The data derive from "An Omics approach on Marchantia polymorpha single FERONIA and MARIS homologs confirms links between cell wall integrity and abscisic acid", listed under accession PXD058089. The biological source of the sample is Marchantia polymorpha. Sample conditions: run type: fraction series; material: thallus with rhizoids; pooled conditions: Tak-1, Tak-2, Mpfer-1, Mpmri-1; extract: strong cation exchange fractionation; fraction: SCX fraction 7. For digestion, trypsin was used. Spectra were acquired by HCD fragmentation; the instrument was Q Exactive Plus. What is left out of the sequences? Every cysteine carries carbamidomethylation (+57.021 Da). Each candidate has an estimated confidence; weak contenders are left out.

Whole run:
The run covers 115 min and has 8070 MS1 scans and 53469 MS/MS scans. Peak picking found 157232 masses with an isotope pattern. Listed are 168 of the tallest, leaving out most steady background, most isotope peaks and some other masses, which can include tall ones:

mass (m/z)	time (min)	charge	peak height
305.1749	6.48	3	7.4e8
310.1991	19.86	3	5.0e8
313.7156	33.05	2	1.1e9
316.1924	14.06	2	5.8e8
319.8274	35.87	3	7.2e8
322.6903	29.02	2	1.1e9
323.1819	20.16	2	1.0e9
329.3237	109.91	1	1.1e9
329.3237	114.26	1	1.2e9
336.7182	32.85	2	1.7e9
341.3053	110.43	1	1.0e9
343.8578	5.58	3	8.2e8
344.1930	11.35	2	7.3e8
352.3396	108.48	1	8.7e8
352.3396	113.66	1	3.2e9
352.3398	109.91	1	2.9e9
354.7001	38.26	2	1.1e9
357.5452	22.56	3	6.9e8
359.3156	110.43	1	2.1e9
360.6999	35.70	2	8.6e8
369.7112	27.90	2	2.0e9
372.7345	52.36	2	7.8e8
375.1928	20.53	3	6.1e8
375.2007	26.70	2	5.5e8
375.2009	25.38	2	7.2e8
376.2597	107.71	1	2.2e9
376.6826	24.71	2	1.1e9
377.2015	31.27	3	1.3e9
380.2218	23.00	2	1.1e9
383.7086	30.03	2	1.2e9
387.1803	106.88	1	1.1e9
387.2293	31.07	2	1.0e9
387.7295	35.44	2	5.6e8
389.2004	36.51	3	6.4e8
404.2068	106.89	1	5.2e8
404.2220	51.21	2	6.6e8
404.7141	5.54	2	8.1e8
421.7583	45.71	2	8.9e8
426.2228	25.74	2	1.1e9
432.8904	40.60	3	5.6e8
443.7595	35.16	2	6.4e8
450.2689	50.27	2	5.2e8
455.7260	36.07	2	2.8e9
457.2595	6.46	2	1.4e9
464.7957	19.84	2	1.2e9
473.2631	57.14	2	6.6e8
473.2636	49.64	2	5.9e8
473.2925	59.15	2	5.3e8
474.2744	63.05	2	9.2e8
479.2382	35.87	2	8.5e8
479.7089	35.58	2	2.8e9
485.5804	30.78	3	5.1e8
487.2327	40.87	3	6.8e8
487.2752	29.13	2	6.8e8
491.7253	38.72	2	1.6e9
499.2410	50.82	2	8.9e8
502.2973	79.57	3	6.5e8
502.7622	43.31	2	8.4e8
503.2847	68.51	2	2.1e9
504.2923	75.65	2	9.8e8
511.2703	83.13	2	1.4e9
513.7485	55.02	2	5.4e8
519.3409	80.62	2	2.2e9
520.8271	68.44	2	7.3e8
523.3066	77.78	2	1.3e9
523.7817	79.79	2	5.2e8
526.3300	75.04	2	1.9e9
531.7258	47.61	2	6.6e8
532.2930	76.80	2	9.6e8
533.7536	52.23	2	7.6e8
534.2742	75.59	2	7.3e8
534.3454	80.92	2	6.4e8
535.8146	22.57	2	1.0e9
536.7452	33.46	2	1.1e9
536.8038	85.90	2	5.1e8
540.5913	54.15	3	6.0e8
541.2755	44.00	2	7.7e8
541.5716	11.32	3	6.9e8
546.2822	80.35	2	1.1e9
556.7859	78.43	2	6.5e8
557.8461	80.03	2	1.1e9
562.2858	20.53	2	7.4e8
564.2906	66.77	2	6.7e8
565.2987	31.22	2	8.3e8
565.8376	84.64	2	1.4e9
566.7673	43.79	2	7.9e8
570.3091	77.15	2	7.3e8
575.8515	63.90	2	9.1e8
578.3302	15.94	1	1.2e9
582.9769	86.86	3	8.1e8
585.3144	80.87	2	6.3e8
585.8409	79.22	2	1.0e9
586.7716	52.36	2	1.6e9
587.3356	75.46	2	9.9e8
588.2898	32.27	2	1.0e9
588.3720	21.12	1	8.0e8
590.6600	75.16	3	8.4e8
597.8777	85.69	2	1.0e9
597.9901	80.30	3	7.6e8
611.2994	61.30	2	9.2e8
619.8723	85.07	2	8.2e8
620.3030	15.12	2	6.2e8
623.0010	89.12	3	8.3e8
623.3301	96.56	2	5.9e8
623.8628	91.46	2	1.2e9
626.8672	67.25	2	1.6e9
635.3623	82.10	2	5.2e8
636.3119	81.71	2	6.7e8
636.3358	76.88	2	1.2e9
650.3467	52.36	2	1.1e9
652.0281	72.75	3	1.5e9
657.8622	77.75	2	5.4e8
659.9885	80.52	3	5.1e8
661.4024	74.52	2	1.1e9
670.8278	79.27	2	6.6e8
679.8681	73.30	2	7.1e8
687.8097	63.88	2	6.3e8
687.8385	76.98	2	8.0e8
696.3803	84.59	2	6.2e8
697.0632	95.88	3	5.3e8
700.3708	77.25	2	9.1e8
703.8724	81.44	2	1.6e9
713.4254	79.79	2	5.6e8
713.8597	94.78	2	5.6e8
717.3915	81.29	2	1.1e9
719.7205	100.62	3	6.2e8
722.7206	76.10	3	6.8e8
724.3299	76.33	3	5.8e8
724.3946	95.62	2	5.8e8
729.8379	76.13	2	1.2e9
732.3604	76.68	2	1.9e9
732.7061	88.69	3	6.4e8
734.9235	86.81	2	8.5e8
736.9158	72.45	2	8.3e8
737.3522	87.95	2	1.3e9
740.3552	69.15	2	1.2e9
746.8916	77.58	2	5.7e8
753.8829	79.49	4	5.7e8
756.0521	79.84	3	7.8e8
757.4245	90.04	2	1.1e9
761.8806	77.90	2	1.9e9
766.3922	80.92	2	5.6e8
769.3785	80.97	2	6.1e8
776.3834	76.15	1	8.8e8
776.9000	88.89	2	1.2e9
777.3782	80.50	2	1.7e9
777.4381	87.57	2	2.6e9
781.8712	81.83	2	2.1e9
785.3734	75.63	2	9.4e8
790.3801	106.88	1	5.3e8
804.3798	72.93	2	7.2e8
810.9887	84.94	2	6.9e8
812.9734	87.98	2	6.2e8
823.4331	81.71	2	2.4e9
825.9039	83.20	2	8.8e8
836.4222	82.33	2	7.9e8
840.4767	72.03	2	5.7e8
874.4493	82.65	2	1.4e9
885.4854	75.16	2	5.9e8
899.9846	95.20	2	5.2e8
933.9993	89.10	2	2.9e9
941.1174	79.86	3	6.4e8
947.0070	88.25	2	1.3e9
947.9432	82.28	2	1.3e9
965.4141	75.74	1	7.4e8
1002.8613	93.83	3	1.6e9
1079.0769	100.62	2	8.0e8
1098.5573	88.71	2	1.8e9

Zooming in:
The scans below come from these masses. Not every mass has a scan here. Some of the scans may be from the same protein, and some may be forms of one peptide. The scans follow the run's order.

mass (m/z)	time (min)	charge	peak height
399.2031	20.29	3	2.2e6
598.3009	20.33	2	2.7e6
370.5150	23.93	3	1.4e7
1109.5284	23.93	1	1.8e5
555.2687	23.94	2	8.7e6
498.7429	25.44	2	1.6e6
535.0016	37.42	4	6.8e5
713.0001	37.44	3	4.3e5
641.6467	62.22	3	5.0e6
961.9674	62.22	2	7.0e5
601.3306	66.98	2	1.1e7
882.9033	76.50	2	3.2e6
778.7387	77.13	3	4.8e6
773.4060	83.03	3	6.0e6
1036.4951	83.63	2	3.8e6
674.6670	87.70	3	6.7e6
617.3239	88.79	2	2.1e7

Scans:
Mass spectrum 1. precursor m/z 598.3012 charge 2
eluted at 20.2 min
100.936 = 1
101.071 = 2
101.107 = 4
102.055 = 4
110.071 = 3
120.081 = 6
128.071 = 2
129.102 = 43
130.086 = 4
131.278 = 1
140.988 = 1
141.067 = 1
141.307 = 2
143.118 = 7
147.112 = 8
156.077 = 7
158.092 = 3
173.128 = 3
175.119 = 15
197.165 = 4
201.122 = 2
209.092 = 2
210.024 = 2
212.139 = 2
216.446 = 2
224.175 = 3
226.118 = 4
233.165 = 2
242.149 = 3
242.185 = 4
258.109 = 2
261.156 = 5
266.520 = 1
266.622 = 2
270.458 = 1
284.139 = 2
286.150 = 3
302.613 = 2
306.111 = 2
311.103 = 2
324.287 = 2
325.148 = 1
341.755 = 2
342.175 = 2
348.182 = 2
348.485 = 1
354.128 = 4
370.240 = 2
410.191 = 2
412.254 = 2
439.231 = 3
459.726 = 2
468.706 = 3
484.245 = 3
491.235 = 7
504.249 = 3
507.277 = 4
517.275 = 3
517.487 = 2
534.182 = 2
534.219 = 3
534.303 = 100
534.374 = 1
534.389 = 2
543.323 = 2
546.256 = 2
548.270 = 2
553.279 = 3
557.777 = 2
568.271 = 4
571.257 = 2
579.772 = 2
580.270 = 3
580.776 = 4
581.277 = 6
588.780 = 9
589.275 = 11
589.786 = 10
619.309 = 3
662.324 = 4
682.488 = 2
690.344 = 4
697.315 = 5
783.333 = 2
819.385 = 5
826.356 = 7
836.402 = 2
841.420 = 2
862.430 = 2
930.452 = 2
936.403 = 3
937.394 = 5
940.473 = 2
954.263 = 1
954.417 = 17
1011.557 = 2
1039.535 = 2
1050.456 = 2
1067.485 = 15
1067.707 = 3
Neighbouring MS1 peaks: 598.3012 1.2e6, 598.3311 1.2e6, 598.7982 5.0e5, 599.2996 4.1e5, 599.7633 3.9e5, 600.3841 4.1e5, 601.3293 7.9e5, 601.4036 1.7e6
Assigned peaks:
- y1+ +R, 175.119
- y3+ +YT, 439.231
- y4+ +E, 568.271
- y5+ +E, 697.315
- y6+ +E, 826.356
- y7+ +Q, 954.417
- y8+ +L, 1067.485
- b2+ +KL, 242.185
- b3+ +Q, 370.240
- y1-NH3+, 158.092
- y7-H2O+, 936.403
- y7-NH3+, 937.394
- y7-H2O++, 468.706
- b2-H2O+, 224.175
- a1+, 101.107
- precursor-NH3++, 589.786
- imm Q, 101.071
- imm E, 102.055
Best hit: KLQEEEYTR, firm
Source protein: UDP-N-acetylmuramoyl-L-alanyl-D-glutamate--2,6-diaminopimelate ligase MurE homolog, chloroplastic (AXG93_2752s2290, A0A176VV95)

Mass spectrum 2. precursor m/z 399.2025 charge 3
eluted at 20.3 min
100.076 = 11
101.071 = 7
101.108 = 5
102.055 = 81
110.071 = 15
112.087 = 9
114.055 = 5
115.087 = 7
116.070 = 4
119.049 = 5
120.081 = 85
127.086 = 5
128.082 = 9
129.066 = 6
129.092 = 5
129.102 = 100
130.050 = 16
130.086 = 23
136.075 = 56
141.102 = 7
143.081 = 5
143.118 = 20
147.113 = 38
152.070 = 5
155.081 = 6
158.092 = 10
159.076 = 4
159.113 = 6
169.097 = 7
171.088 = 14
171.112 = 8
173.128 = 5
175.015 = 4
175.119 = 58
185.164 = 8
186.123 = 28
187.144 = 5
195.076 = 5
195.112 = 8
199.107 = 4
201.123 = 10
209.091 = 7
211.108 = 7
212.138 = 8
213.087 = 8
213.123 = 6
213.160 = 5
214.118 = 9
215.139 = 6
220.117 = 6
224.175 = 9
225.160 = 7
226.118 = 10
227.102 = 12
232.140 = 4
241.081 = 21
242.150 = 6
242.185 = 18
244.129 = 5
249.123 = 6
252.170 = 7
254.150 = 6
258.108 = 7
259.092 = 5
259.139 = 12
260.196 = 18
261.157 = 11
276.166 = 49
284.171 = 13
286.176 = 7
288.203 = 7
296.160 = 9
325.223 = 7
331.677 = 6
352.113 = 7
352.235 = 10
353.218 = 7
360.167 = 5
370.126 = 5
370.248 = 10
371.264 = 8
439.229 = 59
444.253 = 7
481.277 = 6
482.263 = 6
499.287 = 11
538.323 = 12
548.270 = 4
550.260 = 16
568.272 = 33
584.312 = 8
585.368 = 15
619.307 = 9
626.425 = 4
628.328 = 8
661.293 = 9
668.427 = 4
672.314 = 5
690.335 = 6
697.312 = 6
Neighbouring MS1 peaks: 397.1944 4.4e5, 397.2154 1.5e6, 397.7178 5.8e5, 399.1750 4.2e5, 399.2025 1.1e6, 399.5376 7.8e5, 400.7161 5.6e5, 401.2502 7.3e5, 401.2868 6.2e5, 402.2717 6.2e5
The same neutral mass as scan 1, at another charge and at about the same time. Recurring here: scan 1's b2+, b3+, y1+, y3+, y4+ and y5+.
Assigned peaks:
- y1+ +R, 175.119
- y2+ +T, 276.166
- y3+ +Y, 439.229
- y3++, 220.117
- y4+ +E, 568.272
- y5+ +E, 697.312
- b2+ +KL, 242.185
- b3+ +Q, 370.248
- b4+ +E, 499.287
- b5+ +E, 628.328
- y1-NH3+, 158.092
- y2-NH3+, 259.139
- y4-H2O+, 550.260
- b2-H2O+, 224.175
- b2-NH3+, 225.160
- b3-H2O+, 352.235
- b3-NH3+, 353.218
- b4-H2O+, 481.277
- b4-NH3+, 482.263
- a1+, 101.108
- imm Q, 101.071
- imm E, 102.055
- imm R-NH3, 112.087
- imm Y, 136.075
Best hit: KLQEEEYTR, firm
Source protein: UDP-N-acetylmuramoyl-L-alanyl-D-glutamate--2,6-diaminopimelate ligase MurE homolog, chloroplastic (AXG93_2752s2290, A0A176VV95)

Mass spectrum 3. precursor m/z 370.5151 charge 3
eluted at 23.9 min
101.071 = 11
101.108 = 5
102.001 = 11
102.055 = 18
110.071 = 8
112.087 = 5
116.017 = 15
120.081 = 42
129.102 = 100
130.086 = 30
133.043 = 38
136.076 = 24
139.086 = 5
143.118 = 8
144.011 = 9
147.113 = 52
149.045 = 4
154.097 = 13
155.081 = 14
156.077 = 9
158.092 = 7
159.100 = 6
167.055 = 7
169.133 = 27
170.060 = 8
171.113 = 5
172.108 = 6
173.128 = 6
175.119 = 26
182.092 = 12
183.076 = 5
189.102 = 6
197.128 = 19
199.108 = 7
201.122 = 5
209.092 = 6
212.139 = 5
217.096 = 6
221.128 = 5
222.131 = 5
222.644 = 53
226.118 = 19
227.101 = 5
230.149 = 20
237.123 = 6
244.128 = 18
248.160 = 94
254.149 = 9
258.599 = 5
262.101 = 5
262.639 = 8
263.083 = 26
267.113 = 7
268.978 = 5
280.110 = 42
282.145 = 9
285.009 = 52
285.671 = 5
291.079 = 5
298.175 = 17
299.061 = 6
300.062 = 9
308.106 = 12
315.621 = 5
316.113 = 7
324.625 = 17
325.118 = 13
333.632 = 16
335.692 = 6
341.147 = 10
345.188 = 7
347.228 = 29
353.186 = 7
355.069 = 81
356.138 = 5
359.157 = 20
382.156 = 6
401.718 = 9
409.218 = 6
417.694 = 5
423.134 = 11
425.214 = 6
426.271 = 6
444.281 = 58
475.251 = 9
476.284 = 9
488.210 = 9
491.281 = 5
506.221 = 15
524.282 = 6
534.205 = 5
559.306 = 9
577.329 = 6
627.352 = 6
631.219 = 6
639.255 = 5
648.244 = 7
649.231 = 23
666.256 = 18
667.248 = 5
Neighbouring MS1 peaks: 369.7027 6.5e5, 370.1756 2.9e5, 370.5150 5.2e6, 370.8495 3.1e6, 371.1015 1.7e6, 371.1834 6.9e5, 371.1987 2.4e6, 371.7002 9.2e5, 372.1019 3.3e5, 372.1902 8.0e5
Assigned peaks:
- y1+ +K, 147.113
- y2+ +T, 248.160
- y3+ +V, 347.228
- y4+ +P, 444.281
- y4++, 222.644
- y5+ +D, 559.306
- y7++ +DK, 401.718
- y8++ +F, 475.251
- b2+ +CF, 308.106
- b3+ +D, 423.134
- b5+ +KD, 666.256
- b5++, 333.632
- b6++ +P, 382.156
- y1-H2O+, 129.102
- y1-NH3+, 130.086
- y2-H2O+, 230.149
- y4-H2O+, 426.271
- y6-NH3++, 335.692
- b4-NH3+, 534.205
- b4-H2O++, 267.113
- b5-H2O+, 648.244
- b5-NH3+, 649.231
- b5-H2O++, 324.625
- b5-NH3++, 325.118
- a1+, 133.043
- a2+, 280.110
- PV-CO internal, 169.133
- VT-CO internal, 173.128
- PV internal, 197.128
- VT internal, 201.122
- DK internal, 244.128
- PVT internal, 298.175
- DKD internal, 359.157
- FDKD internal, 506.221
- imm K, 101.108
- imm F, 120.081
Best hit: CFDKDPVTK, firm
Source protein: glucose-6-phosphate 1-epimerase (Mp_6g19520, A0AAF6BTU5)

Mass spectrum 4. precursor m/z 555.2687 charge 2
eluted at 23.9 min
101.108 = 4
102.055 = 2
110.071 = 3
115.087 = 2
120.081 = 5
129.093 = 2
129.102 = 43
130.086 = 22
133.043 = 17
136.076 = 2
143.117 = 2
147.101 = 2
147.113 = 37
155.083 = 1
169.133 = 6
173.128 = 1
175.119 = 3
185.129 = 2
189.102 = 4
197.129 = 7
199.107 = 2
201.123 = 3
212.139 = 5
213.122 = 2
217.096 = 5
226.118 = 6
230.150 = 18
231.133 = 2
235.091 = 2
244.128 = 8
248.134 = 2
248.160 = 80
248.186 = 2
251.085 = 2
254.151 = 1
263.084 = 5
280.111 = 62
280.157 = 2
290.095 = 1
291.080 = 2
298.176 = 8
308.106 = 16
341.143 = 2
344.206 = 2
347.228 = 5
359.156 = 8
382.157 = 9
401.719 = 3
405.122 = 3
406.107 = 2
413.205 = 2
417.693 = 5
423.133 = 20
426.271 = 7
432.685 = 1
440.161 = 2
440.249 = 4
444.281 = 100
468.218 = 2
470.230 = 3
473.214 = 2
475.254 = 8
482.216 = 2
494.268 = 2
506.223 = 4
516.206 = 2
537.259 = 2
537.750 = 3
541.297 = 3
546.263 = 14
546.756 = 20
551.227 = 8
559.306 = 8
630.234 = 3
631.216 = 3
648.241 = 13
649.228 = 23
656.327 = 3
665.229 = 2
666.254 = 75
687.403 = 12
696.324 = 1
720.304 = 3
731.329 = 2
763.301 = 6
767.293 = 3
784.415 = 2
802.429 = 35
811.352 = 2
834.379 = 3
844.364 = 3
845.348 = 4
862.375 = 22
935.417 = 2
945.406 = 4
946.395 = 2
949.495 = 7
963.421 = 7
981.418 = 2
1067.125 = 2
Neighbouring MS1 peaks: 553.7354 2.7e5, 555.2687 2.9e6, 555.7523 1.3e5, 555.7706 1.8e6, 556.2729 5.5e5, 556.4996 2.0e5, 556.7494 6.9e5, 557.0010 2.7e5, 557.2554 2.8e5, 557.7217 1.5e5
Same neutral mass as scan 3, at another charge and at about the same time. The peaks in common include scan 3's b6++, y1+, y2+, y3+, y4+, y5+, y7++ and y8++.
Assigned peaks:
- y1+ +K, 147.113
- y2+ +T, 248.160
- y3+ +V, 347.228
- y4+ +P, 444.281
- y5+ +D, 559.306
- y5++, 280.157
- y6+ +K, 687.403
- y6++, 344.206
- y7+ +D, 802.429
- y7++, 401.719
- y8+ +F, 949.495
- y8++, 475.254
- b2+ +CF, 308.106
- b3+ +D, 423.133
- b4+ +K, 551.227
- b5+ +D, 666.254
- b6+ +P, 763.301
- b6++, 382.157
- b7+ +V, 862.375
- b8+ +T, 963.421
- b8++, 482.216
- y1-H2O+, 129.102
- y1-NH3+, 130.086
- y2-H2O+, 230.150
- y2-NH3+, 231.133
- y4-H2O+, 426.271
- y5-H2O+, 541.297
- y7-H2O+, 784.415
- b2-H2O+, 290.095
- b3-H2O+, 405.122
- b5-H2O+, 648.241
- b5-NH3+, 649.228
- b7-H2O+, 844.364
- b7-NH3+, 845.348
- b8-H2O+, 945.406
- b8-NH3+, 946.395
- b8-H2O++, 473.214
- a1+, 133.043
- a2+, 280.111
- a7+, 834.379
- precursor-H2O++, 546.263
- precursor-NH3++, 546.756
- PV-CO internal, 169.133
- VT-CO internal, 173.128
- PV internal, 197.129
- VT internal, 201.123
- DK internal, 244.128
- PVT internal, 298.176
- DKD internal, 359.156
- DPVT internal, 413.205
- KDPV internal, 440.249
- FDKD internal, 506.223
- imm K, 101.108
- imm F, 120.081
Best hit: CFDKDPVTK, firm
Source protein: glucose-6-phosphate 1-epimerase (Mp_6g19520, A0AAF6BTU5)

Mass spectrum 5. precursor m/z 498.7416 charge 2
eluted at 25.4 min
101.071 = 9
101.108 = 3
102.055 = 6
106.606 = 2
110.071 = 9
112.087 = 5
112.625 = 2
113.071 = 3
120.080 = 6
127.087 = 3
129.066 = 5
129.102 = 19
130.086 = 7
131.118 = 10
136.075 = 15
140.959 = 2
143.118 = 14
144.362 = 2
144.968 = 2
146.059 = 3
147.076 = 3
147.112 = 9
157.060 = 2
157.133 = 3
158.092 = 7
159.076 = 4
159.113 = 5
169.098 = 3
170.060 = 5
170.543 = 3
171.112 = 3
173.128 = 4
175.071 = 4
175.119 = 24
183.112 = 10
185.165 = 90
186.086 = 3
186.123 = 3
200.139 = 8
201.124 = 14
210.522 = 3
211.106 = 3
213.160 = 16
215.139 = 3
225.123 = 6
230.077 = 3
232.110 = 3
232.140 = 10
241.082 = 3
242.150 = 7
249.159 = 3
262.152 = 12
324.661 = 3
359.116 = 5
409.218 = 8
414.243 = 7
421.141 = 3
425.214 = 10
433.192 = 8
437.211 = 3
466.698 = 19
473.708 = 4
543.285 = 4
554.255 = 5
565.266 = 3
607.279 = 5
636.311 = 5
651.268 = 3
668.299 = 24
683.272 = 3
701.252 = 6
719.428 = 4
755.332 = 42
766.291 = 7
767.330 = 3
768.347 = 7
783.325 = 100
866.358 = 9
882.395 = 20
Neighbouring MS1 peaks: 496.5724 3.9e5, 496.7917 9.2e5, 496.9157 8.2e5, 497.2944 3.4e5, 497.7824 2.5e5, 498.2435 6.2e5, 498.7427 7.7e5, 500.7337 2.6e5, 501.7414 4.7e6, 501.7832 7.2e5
Assigned peaks:
- y1+ +R, 175.119
- y2+ +S, 262.152
- y3+ +Y, 425.214
- y4+ +E, 554.255
- y5+ +N, 668.299
- y6+ +D, 783.325
- y7+ +V, 882.395
- b2+ +LV, 213.160
- y1-NH3+, 158.092
- y5-NH3+, 651.268
- a2+, 185.165
- DN internal, 230.077
- DNE internal, 359.116
- imm E, 102.055
- imm R-NH3, 112.087
- imm Y, 136.075
Best hit: LVDNEYSR picked at isotope +1, good
Source protein: glucose-6-phosphate 1-epimerase (Mp_6g19520, A0AAF6BTU5)

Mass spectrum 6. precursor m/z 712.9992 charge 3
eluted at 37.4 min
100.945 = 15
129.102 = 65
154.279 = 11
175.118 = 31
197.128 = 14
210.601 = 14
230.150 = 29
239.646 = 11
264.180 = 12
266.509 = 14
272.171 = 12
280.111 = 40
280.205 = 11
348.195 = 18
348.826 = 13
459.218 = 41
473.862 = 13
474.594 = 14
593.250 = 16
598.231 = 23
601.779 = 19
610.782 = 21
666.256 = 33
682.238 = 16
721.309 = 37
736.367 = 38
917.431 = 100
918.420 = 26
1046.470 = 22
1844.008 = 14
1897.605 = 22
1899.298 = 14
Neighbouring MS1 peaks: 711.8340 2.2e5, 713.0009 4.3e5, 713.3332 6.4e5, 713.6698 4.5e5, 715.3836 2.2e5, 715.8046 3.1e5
Assigned peaks:
- y1+ +R, 175.118
- y5+, 593.250
- y6+ +Q, 721.309
- y8+ +PV, 917.431
- y8++, 459.218
- y9+ +E, 1046.470
- y13++, 736.367
- b5+, 666.256
- b10++, 610.782
- b10-H2O++, 601.779
- a2+, 280.111
- PV internal, 197.128
- TK internal, 230.150
Best hit: CFDKDPVTKEPVQSSEDR, good
Source protein: glucose-6-phosphate 1-epimerase (Mp_6g19520, A0AAF6BTU5)

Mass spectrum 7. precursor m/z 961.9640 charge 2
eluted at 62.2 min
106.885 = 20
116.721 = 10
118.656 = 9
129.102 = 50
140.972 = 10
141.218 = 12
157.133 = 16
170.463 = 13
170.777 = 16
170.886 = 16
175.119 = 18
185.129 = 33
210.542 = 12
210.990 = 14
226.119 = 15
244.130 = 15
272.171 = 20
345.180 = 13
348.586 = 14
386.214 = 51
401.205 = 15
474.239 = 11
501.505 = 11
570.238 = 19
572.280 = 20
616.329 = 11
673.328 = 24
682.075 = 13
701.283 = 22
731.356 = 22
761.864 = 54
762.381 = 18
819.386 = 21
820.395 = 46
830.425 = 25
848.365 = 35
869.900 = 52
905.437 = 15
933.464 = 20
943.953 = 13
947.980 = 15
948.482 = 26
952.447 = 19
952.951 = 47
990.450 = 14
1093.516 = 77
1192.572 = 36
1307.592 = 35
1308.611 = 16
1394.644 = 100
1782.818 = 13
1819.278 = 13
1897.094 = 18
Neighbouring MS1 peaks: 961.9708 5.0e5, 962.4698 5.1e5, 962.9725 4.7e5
Assigned peaks:
- y1+ +R, 175.119
- y2+ +P, 272.171
- y3+ +N, 386.214
- y5+ +AD, 572.280
- y6+ +T, 673.328
- y7+ +F, 820.395
- y8+ +I, 933.464
- y9+ +C, 1093.516
- y10+ +V, 1192.572
- y11+ +D, 1307.592
- y12+ +S, 1394.644
- y13++ +K, 761.864
- y14++ +D, 819.386
- y15++ +T, 869.900
- y16++ +A, 905.437
- b2+ +IA, 185.129
- b4+ +TD, 401.205
- b6+ +KS, 616.329
- b7+ +D, 731.356
- b8+ +V, 830.425
- b9+ +C, 990.450
- a2+, 157.133
- precursor-H2O++, 952.951
- DK internal, 244.130
Best hit: IATDKSDVCIFTADNPR, firm
Source protein: UDP-N-acetylmuramoyl-L-alanyl-D-glutamate--2,6-diaminopimelate ligase MurE homolog, chloroplastic (AXG93_2752s2290, A0A176VV95)

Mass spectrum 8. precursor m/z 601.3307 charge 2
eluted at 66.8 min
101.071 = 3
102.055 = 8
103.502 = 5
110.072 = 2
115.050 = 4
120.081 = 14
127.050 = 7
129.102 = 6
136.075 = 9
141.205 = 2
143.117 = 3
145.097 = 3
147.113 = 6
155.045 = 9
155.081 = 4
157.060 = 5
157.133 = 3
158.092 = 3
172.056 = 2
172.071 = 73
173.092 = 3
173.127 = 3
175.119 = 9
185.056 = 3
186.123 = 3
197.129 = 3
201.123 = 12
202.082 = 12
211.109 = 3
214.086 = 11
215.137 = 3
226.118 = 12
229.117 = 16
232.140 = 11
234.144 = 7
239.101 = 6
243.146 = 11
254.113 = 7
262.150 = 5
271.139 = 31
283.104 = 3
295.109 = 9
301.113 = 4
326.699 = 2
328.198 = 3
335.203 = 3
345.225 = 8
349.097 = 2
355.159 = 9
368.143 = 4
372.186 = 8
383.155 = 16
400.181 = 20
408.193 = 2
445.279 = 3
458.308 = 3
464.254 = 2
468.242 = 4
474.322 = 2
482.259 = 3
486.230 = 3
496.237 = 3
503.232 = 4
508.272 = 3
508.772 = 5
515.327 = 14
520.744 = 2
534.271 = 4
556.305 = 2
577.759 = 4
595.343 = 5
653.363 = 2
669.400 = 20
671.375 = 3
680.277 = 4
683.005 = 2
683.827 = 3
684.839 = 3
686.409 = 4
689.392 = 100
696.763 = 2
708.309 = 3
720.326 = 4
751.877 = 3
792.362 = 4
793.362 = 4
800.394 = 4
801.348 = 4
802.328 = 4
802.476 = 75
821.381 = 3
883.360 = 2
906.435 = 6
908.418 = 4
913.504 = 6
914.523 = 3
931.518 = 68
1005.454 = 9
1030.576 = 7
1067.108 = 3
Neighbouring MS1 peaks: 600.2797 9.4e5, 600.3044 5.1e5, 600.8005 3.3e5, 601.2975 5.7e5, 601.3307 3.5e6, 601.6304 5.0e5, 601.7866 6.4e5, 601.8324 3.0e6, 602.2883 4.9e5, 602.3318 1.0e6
Assigned peaks:
- y1+ +R, 175.119
- y2+ +G, 232.140
- y3+ +L, 345.225
- y4+ +L, 458.308
- y5+ +G, 515.327
- y7+ +SS, 689.392
- y8+ +I, 802.476
- y9+ +E, 931.518
- y10+ +V, 1030.576
- b2+ +GN, 172.071
- b3+ +V, 271.139
- b4+ +E, 400.181
- y1-NH3+, 158.092
- y3-NH3+, 328.198
- y7-H2O+, 671.375
- y9-H2O+, 913.504
- b2-NH3+, 155.045
- b3-NH3+, 254.113
- b4-NH3+, 383.155
- b5-NH3+, 496.237
- a3+, 243.146
- a4+, 372.186
- IS-CO internal, 173.127
- IS internal, 201.123
- VE-H2O internal, 211.109
- VE internal, 229.117
- imm E, 102.055
Best hit: GNVEISSGLLGR, firm
Source protein: UDP-N-acetylmuramoyl-L-alanyl-D-glutamate--2,6-diaminopimelate ligase MurE homolog, chloroplastic (AXG93_2752s2290, A0A176VV95)

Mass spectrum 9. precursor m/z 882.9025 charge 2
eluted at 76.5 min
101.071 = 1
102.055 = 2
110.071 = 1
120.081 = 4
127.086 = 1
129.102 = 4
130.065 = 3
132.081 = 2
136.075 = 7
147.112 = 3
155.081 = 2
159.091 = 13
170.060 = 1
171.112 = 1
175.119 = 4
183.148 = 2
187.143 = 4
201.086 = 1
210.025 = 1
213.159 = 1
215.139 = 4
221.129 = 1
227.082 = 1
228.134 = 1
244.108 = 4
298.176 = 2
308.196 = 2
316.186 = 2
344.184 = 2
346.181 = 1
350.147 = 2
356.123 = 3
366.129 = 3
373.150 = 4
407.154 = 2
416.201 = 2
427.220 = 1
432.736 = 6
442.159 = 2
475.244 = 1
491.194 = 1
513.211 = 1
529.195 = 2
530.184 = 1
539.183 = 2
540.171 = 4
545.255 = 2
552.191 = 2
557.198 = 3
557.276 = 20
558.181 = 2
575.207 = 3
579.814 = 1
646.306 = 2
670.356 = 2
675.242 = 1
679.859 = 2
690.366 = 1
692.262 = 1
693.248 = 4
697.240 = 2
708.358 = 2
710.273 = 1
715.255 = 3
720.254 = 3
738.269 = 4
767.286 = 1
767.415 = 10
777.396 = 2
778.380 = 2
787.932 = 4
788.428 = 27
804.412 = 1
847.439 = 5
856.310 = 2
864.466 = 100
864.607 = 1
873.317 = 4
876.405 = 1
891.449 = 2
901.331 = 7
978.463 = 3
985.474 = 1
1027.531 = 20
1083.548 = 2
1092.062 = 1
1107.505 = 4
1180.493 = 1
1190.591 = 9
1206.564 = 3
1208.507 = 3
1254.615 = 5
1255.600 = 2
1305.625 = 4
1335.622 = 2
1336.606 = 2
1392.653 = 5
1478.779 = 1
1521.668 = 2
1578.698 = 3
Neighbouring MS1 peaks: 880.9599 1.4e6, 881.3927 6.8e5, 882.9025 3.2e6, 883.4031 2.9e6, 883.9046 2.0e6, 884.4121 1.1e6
Assigned peaks:
- y1+ +R, 175.119
- y3+ +GN, 346.181
- y5+ +PN, 557.276
- y6+ +L, 670.356
- y7+ +P, 767.415
- y8+ +P, 864.466
- y8++, 432.736
- y9+ +Y, 1027.531
- y10+ +Y, 1190.591
- y11+ +D, 1305.625
- y12+ +S, 1392.653
- y13+ +E, 1521.668
- y14+ +G, 1578.698
- b2+ +WG, 244.108
- b3+ +E, 373.150
- b5+ +SD, 575.207
- b6+ +Y, 738.269
- b7+ +Y, 901.331
- b10+ +PPL, 1208.507
- y8-NH3+, 847.439
- b5-H2O+, 557.198
- b6-H2O+, 720.254
- a6+, 710.273
- PPL internal, 308.196
- SDY internal, 366.129
- DYY internal, 442.159
- SDYY internal, 529.195
- imm E, 102.055
- imm Y, 136.075
- imm W, 159.091
Best hit: WGESDYYPPLPNGNR, firm
Source protein: UDP-N-acetylmuramoyl-L-alanyl-D-glutamate--2,6-diaminopimelate ligase MurE homolog, chloroplastic (AXG93_2752s2290, A0A176VV95)

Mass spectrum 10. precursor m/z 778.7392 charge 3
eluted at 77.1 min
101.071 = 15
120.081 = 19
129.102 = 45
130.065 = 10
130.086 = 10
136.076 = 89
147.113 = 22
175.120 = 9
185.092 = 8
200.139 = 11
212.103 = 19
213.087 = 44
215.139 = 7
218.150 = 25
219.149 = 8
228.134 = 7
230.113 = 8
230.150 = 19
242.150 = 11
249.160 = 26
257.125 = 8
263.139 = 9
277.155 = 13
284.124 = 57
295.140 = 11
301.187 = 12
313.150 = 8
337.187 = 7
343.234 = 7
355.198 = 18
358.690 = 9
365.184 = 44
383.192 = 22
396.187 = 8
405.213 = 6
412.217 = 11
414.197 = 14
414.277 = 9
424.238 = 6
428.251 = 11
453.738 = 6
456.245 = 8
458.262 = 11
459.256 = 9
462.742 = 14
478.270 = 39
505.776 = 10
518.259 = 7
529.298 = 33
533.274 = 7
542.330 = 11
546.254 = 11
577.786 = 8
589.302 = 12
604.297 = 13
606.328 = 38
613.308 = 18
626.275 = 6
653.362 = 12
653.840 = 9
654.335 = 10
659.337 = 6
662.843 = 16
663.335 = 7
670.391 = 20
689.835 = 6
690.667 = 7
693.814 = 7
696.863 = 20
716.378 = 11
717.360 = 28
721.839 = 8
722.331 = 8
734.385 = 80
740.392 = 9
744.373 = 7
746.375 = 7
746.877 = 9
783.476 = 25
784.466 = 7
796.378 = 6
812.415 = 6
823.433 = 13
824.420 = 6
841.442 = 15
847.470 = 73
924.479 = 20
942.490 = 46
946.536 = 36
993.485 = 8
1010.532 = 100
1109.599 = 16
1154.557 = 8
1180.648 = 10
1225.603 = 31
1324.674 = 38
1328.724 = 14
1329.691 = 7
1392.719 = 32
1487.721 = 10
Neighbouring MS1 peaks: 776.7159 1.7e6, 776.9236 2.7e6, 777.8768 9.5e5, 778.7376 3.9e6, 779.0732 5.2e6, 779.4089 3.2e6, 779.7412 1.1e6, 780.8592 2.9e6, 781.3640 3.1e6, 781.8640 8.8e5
Assigned peaks:
- y1+ +K, 147.113
- y2+ +A, 218.150
- y3+ +M(ox), 365.184
- y4+ +L, 478.270
- y5+ +Q, 606.328
- y6+ +Q, 734.385
- y7+ +L, 847.470
- y7++, 424.238
- y8+ +Y, 1010.532
- y9+ +V, 1109.599
- y10+ +A, 1180.648
- y12+ +PD, 1392.719
- y12++, 696.863
- b2+ +TK, 230.150
- b3+ +L, 343.234
- b4+ +D, 458.262
- b5+ +A, 529.298
- b7+ +PN, 740.392
- b8+ +T, 841.442
- b9+ +T, 942.490
- b11++ +PD, 577.786
- b12+ +A, 1225.603
- b12++, 613.308
- b13+ +V, 1324.674
- b13++, 662.843
- b14++ +Y, 744.373
- y1-H2O+, 129.102
- y1-NH3+, 130.086
- y2-H2O+, 200.139
- y3-CH4SO+, 301.187
- y5-CH4SO+, 542.330
- y5-NH3+, 589.302
- y6-CH4SO+, 670.391
- y6-NH3+, 717.360
- y7-CH4SO+, 783.476
- y8-CH4SO+, 946.536
- y12-CH4SO+, 1328.724
- b8-H2O+, 823.433
- b8-NH3+, 824.420
- b8-H2O++, 412.217
- b9-H2O+, 924.479
- b9-H2O++, 462.742
- b12-H2O++, 604.297
- b13-H2O++, 653.840
- PD-CO internal, 185.092
- PN internal, 212.103
- PD internal, 213.087
- LQ internal, 242.150
- YL-CO internal, 249.160
- QQ internal, 257.125
- VY internal, 263.139
- YL internal, 277.155
- DAP internal, 284.124
- PNT-H2O internal, 295.140
- PNT internal, 313.150
- PDAV internal, 383.192
- YLQ internal, 405.213
- PNTT internal, 414.197
- KLDA internal, 428.251
- YLQQ internal, 533.274
- PDAVY internal, 546.254
- PNTTPD internal, 626.275
- PDAVYL internal, 659.337
- imm Q, 101.071
- imm Y, 136.076
Best hit: TKLDAPNTTPDAVYLQQLM(ox)AK, firm
Source protein: UDP-N-acetylmuramoyl-L-alanyl-D-glutamate--2,6-diaminopimelate ligase MurE homolog, chloroplastic (AXG93_2752s2290, A0A176VV95)

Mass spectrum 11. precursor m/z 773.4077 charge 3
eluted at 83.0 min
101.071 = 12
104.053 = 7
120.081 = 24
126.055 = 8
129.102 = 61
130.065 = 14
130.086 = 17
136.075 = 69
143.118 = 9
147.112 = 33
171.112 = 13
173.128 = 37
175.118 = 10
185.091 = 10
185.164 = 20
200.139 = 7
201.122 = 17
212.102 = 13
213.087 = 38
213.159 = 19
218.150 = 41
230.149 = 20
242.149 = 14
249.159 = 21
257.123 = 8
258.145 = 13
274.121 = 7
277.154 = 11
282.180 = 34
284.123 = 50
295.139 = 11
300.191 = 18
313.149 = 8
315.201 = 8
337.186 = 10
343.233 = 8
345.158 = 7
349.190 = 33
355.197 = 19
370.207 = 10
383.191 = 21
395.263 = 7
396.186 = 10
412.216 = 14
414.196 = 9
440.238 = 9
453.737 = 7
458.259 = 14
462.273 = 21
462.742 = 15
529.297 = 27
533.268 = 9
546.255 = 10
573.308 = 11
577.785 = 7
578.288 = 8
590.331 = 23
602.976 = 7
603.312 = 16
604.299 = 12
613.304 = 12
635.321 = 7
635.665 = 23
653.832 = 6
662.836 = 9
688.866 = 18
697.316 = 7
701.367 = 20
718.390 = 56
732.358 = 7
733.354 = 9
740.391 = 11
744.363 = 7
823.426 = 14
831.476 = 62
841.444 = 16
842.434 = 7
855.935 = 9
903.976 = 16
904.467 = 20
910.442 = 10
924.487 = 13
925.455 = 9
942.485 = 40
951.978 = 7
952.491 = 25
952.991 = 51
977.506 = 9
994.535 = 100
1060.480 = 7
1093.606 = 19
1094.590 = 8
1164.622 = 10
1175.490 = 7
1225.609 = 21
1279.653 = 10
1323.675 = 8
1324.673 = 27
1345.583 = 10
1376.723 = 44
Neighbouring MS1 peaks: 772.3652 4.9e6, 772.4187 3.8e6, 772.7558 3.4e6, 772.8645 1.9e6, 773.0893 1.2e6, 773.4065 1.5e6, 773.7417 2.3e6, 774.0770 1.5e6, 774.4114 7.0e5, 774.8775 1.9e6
Against scan 10, this peptide measures about 15.99 Da lighter. Shared peaks include that scan's b11++, b12+, b12++, b13+, b13++, b14++, y1+ and y2+. Shifted by that mass: that scan's y3+ to 349.190, y4+ to 462.273, y5+ to 590.331, y6+ to 718.390, y7+ to 831.476.
Assigned peaks:
- y1+ +K, 147.112
- y2+ +A, 218.150
- y3+ +M, 349.190
- y4+ +L, 462.273
- y5+ +Q, 590.331
- y6+ +Q, 718.390
- y7+ +L, 831.476
- y8+ +Y, 994.535
- y9+ +V, 1093.606
- y12+ +PDA, 1376.723
- y12++, 688.866
- b2+ +TK, 230.149
- b3+ +L, 343.233
- b4+ +D, 458.259
- b5+ +A, 529.297
- b7+ +PN, 740.391
- b8+ +T, 841.444
- b9+ +T, 942.485
- b11++ +PD, 577.785
- b12+ +A, 1225.609
- b12++, 613.304
- b13+ +V, 1324.673
- b13++, 662.836
- b14++ +Y, 744.363
- y1-H2O+, 129.102
- y1-NH3+, 130.086
- y2-H2O+, 200.139
- y2-NH3+, 201.122
- y5-NH3+, 573.308
- y6-NH3+, 701.367
- y8-NH3+, 977.506
- b8-H2O+, 823.426
- b8-H2O++, 412.216
- b9-NH3+, 925.455
- b9-H2O++, 462.742
- b12-H2O++, 604.299
- b13-H2O++, 653.832
- b16-H2O++, 855.935
- AV-CO internal, 143.118
- AV internal, 171.112
- PD-CO internal, 185.091
- PN internal, 212.102
- PD internal, 213.087
- LQ internal, 242.149
- YL-CO internal, 249.159
- QQ internal, 257.123
- YL internal, 277.154
- DAP internal, 284.123
- PNT-H2O internal, 295.139
- PNT internal, 313.149
- LQQ internal, 370.207
- PDAV internal, 383.191
- PNTT internal, 414.196
- YLQQ internal, 533.268
- PDAVY internal, 546.255
- imm Q, 101.071
- imm M, 104.053
- imm Y, 136.075
- b11++ iso1, 578.288
Best hit: TKLDAPNTTPDAVYLQQLMAK, firm
Source protein: UDP-N-acetylmuramoyl-L-alanyl-D-glutamate--2,6-diaminopimelate ligase MurE homolog, chloroplastic (AXG93_2752s2290, A0A176VV95)

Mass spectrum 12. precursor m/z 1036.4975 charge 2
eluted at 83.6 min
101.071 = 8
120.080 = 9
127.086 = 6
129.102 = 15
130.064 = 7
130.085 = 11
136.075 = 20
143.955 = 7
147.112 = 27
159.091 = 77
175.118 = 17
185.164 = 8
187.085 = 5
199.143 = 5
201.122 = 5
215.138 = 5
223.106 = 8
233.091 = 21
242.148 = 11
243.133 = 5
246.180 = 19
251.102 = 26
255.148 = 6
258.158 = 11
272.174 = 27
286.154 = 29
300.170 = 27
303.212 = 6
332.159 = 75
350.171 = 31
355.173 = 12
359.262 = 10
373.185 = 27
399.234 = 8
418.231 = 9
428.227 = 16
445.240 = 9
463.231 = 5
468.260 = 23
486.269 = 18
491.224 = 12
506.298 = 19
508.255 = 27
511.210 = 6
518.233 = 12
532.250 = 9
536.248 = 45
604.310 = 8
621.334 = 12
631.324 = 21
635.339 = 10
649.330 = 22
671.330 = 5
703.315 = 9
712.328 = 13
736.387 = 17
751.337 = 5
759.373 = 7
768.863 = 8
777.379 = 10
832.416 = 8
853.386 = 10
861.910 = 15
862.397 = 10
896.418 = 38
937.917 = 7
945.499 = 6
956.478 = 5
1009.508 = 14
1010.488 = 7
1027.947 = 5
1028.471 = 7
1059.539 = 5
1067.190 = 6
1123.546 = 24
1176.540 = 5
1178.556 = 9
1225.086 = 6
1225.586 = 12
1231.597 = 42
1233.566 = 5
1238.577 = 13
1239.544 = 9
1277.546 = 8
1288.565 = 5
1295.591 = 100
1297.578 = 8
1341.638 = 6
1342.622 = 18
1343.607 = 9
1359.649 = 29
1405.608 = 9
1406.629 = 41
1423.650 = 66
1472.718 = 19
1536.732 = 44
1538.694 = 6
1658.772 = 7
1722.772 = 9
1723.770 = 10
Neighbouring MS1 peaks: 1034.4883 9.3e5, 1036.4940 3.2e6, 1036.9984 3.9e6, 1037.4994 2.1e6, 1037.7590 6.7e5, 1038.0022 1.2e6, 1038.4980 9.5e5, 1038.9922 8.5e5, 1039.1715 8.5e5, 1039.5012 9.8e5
Assigned peaks:
- y1+ +K, 147.112
- y2+ +V, 246.180
- y3+ +I, 359.262
- y4+ +M(ox), 506.298
- y5+ +E, 635.339
- y6+ +T, 736.387
- y7+ +C, 896.418
- y8+ +L, 1009.508
- y9+ +N, 1123.546
- y10+ +D, 1238.577
- y11+ +G, 1295.591
- y12+ +Q, 1423.650
- y12++, 712.328
- y13+ +L, 1536.732
- y13++, 768.863
- y14++ +W, 861.910
- b2+ +YS, 251.102
- b3+ +V, 350.171
- b4+ +W, 536.248
- b5+ +L, 649.330
- y1-H2O+, 129.102
- y1-NH3+, 130.085
- y7-CH4SO+, 832.416
- y8-CH4SO+, 945.499
- y9-CH4SO+, 1059.539
- y11-CH4SO+, 1231.597
- y12-CH4SO+, 1359.649
- y12-NH3+, 1406.629
- b2-H2O+, 233.091
- b3-H2O+, 332.159
- b4-H2O+, 518.233
- b5-H2O+, 631.324
- b6-H2O+, 759.373
- a2+, 223.106
- a4+, 508.255
- a5+, 621.334
- LQ internal, 242.148
- VW-CO internal, 258.158
- WL-CO internal, 272.174
- VW internal, 286.154
- WL internal, 300.170
- SVW-H2O internal, 355.173
- SVW internal, 373.185
- VWL internal, 399.234
- WLQ internal, 428.227
- SVWL internal, 486.269
- imm Q, 101.071
- imm Y, 136.075
- imm W, 159.091
Best hit: YSVWLQGDNLCTEM(ox)IVK, firm
Source protein: glucose-6-phosphate 1-epimerase (Mp_6g19520, A0AAF6BTU5)

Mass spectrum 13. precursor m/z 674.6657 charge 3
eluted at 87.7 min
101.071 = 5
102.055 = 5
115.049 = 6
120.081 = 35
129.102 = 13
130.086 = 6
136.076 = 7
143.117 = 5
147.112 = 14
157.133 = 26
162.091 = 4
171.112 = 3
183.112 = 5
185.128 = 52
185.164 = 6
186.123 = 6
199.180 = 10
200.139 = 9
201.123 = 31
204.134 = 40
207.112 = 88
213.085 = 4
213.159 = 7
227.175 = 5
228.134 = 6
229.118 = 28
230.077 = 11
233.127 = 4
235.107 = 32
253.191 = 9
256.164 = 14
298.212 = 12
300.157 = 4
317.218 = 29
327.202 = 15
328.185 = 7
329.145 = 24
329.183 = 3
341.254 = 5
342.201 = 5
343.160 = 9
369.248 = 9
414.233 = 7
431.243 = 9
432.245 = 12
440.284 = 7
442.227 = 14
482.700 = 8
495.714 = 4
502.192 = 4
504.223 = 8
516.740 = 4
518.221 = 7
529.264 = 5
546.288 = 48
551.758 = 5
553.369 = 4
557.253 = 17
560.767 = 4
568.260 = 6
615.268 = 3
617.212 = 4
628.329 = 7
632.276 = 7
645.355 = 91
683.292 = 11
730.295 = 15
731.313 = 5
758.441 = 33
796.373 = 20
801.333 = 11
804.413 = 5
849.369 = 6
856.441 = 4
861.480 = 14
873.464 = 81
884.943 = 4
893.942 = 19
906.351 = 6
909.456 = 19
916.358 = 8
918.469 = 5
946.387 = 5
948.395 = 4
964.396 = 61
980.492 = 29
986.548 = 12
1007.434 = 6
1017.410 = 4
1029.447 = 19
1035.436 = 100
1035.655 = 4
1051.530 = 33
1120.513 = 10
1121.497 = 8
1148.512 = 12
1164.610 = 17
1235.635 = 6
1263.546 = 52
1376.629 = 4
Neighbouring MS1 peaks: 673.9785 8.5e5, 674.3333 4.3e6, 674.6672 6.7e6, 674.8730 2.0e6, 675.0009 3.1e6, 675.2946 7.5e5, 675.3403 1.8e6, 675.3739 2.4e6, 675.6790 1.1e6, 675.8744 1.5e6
Assigned peaks:
- y1+ +K, 147.112
- y2+ +G, 204.134
- y3+ +I, 317.218
- y4+ +D, 432.245
- y5+ +N, 546.288
- y6+ +V, 645.355
- y7+ +I, 758.441
- y8+ +D, 873.464
- y9+ +L, 986.548
- y16++, 893.942
- b2+ +SF, 235.107
- b7+, 849.369
- b8+ +D, 964.396
- b8++, 482.700
- b9+ +A, 1035.436
- b9++, 518.221
- b10+ +L, 1148.512
- b11+ +D, 1263.546
- b11++, 632.276
- b12+ +I, 1376.629
- y1-H2O+, 129.102
- y1-NH3+, 130.086
- y2-H2O+, 186.123
- y4-H2O+, 414.233
- y5-NH3+, 529.264
- y6-NH3+, 628.329
- y8-NH3+, 856.441
- y16-H2O++, 884.943
- b8-H2O+, 946.387
- a2+, 207.112
- a9+, 1007.434
- IG-CO internal, 143.117
- AL-CO internal, 157.133
- IG internal, 171.112
- AL internal, 185.128
- IV-CO internal, 185.164
- LD-CO internal, 201.123
- IV internal, 213.159
- LD internal, 229.118
- ND internal, 230.077
- DAL internal, 300.157
- IVN internal, 327.202
- DIV internal, 328.185
- VND internal, 329.145
- LDI internal, 342.201
- NDI internal, 343.160
- DIVN internal, 442.227
- imm F, 120.081
Best hit: SFLDRDDDALDIVNDIGK picked at isotope +1, firm
Source protein: UDP-N-acetylmuramoyl-L-alanyl-D-glutamate--2,6-diaminopimelate ligase MurE homolog, chloroplastic (AXG93_2752s2290, A0A176VV95)

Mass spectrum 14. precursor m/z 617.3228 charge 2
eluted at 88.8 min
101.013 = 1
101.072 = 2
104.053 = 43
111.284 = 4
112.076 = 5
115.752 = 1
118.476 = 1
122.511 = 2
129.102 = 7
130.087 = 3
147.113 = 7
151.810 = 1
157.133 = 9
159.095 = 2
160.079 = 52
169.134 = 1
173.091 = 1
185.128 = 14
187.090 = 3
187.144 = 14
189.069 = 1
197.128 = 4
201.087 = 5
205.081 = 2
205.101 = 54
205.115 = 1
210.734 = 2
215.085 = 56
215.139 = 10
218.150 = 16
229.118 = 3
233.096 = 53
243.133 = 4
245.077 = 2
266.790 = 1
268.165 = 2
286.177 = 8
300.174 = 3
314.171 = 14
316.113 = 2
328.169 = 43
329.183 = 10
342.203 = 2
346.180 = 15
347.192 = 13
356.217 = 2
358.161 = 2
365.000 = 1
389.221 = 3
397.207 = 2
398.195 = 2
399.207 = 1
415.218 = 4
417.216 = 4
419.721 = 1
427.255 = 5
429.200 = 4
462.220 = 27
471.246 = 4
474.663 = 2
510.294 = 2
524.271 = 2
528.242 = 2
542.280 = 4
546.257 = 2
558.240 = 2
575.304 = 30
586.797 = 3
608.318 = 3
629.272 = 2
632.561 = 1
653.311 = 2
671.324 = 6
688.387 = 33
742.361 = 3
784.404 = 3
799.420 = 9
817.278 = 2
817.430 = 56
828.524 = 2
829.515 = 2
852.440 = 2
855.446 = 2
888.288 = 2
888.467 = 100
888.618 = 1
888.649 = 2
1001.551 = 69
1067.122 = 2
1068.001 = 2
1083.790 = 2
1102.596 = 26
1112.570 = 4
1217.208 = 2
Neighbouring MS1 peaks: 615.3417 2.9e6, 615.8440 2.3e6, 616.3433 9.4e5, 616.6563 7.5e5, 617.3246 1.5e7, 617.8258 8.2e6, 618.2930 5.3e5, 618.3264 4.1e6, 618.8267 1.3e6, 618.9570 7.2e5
Assigned peaks:
- y1+ +K, 147.113
- y2+ +A, 218.150
- y3+ +E, 347.192
- y4+ +D, 462.220
- y5+ +L, 575.304
- y6+ +L, 688.387
- y7+ +E, 817.430
- y8+ +A, 888.467
- y9+ +L, 1001.551
- y10+ +T, 1102.596
- b2+ +MT, 233.096
- b3+ +L, 346.180
- b4+ +A, 417.216
- b5+ +E, 546.257
- y1-H2O+, 129.102
- y1-NH3+, 130.087
- y3-H2O+, 329.183
- y7-H2O+, 799.420
- b2-H2O+, 215.085
- b3-H2O+, 328.169
- b4-H2O+, 399.207
- a2+, 205.101
- a4+, 389.221
- precursor-H2O++, 608.318
- LA-CO internal, 157.133
- AE-CO internal, 173.091
- LA internal, 185.128
- TL-CO internal, 187.144
- TL-H2O internal, 197.128
- AE internal, 201.087
- TL internal, 215.139
- LD internal, 229.118
- EL internal, 243.133
- DE internal, 245.077
- TLA-H2O internal, 268.165
- TLA internal, 286.177
- LAE internal, 314.171
- DEA internal, 316.113
- LLD internal, 342.203
- ELL internal, 356.217
- LDE internal, 358.161
- TLAE internal, 415.218
- LAEL internal, 427.255
- LDEA internal, 429.200
- ELLD internal, 471.246
- imm M, 104.053
Best hit: MTLAELLDEAK, firm
Source protein: UDP-N-acetylmuramoyl-L-alanyl-D-glutamate--2,6-diaminopimelate ligase MurE homolog, chloroplastic (AXG93_2752s2290, A0A176VV95)

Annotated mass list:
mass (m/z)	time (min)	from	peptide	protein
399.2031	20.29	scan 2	KLQEEEYTR	UDP-N-acetylmuramoyl-L-alanyl-D-glutamate--2,6-diaminopimelate ligase MurE homolog, chloroplastic (A0A176VV95)
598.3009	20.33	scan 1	KLQEEEYTR	UDP-N-acetylmuramoyl-L-alanyl-D-glutamate--2,6-diaminopimelate ligase MurE homolog, chloroplastic (A0A176VV95)
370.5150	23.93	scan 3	CFDKDPVTK	glucose-6-phosphate 1-epimerase (A0AAF6BTU5)
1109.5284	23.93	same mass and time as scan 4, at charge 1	CFDKDPVTK	glucose-6-phosphate 1-epimerase (A0AAF6BTU5)
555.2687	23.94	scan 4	CFDKDPVTK	glucose-6-phosphate 1-epimerase (A0AAF6BTU5)
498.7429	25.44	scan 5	LVDNEYSR picked at isotope +1	glucose-6-phosphate 1-epimerase (A0AAF6BTU5)
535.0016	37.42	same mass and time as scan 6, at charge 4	CFDKDPVTKEPVQSSEDR	glucose-6-phosphate 1-epimerase (A0AAF6BTU5)
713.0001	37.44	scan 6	CFDKDPVTKEPVQSSEDR	glucose-6-phosphate 1-epimerase (A0AAF6BTU5)
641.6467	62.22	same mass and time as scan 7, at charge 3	IATDKSDVCIFTADNPR	UDP-N-acetylmuramoyl-L-alanyl-D-glutamate--2,6-diaminopimelate ligase MurE homolog, chloroplastic (A0A176VV95)
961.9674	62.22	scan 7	IATDKSDVCIFTADNPR	UDP-N-acetylmuramoyl-L-alanyl-D-glutamate--2,6-diaminopimelate ligase MurE homolog, chloroplastic (A0A176VV95)
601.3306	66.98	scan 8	GNVEISSGLLGR	UDP-N-acetylmuramoyl-L-alanyl-D-glutamate--2,6-diaminopimelate ligase MurE homolog, chloroplastic (A0A176VV95)
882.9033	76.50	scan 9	WGESDYYPPLPNGNR	UDP-N-acetylmuramoyl-L-alanyl-D-glutamate--2,6-diaminopimelate ligase MurE homolog, chloroplastic (A0A176VV95)
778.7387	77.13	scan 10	TKLDAPNTTPDAVYLQQLM(ox)AK	UDP-N-acetylmuramoyl-L-alanyl-D-glutamate--2,6-diaminopimelate ligase MurE homolog, chloroplastic (A0A176VV95)
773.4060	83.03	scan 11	TKLDAPNTTPDAVYLQQLMAK	UDP-N-acetylmuramoyl-L-alanyl-D-glutamate--2,6-diaminopimelate ligase MurE homolog, chloroplastic (A0A176VV95)
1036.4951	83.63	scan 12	YSVWLQGDNLCTEM(ox)IVK	glucose-6-phosphate 1-epimerase (A0AAF6BTU5)
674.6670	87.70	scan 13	SFLDRDDDALDIVNDIGK picked at isotope +1	UDP-N-acetylmuramoyl-L-alanyl-D-glutamate--2,6-diaminopimelate ligase MurE homolog, chloroplastic (A0A176VV95)
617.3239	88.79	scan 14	MTLAELLDEAK	UDP-N-acetylmuramoyl-L-alanyl-D-glutamate--2,6-diaminopimelate ligase MurE homolog, chloroplastic (A0A176VV95)

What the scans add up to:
- Scans 1, 2, 7, 8, 9, 10, 11, 13 and 14: 7 peptides of UDP-N-acetylmuramoyl-L-alanyl-D-glutamate--2,6-diaminopimelate ligase MurE homolog, chloroplastic (AXG93_2752s2290, A0A176VV95). These scans cover residues 141-149, 218-235, 309-319, 457-477, 601-612, 707-723 and 748-762 of its 898 residues.
- Scans 3, 4, 5, 6 and 12: 4 peptides of glucose-6-phosphate 1-epimerase (Mp_6g19520, A0AAF6BTU5). These scans cover residues 169-176, 187-203 and 237-254 of its 340 residues.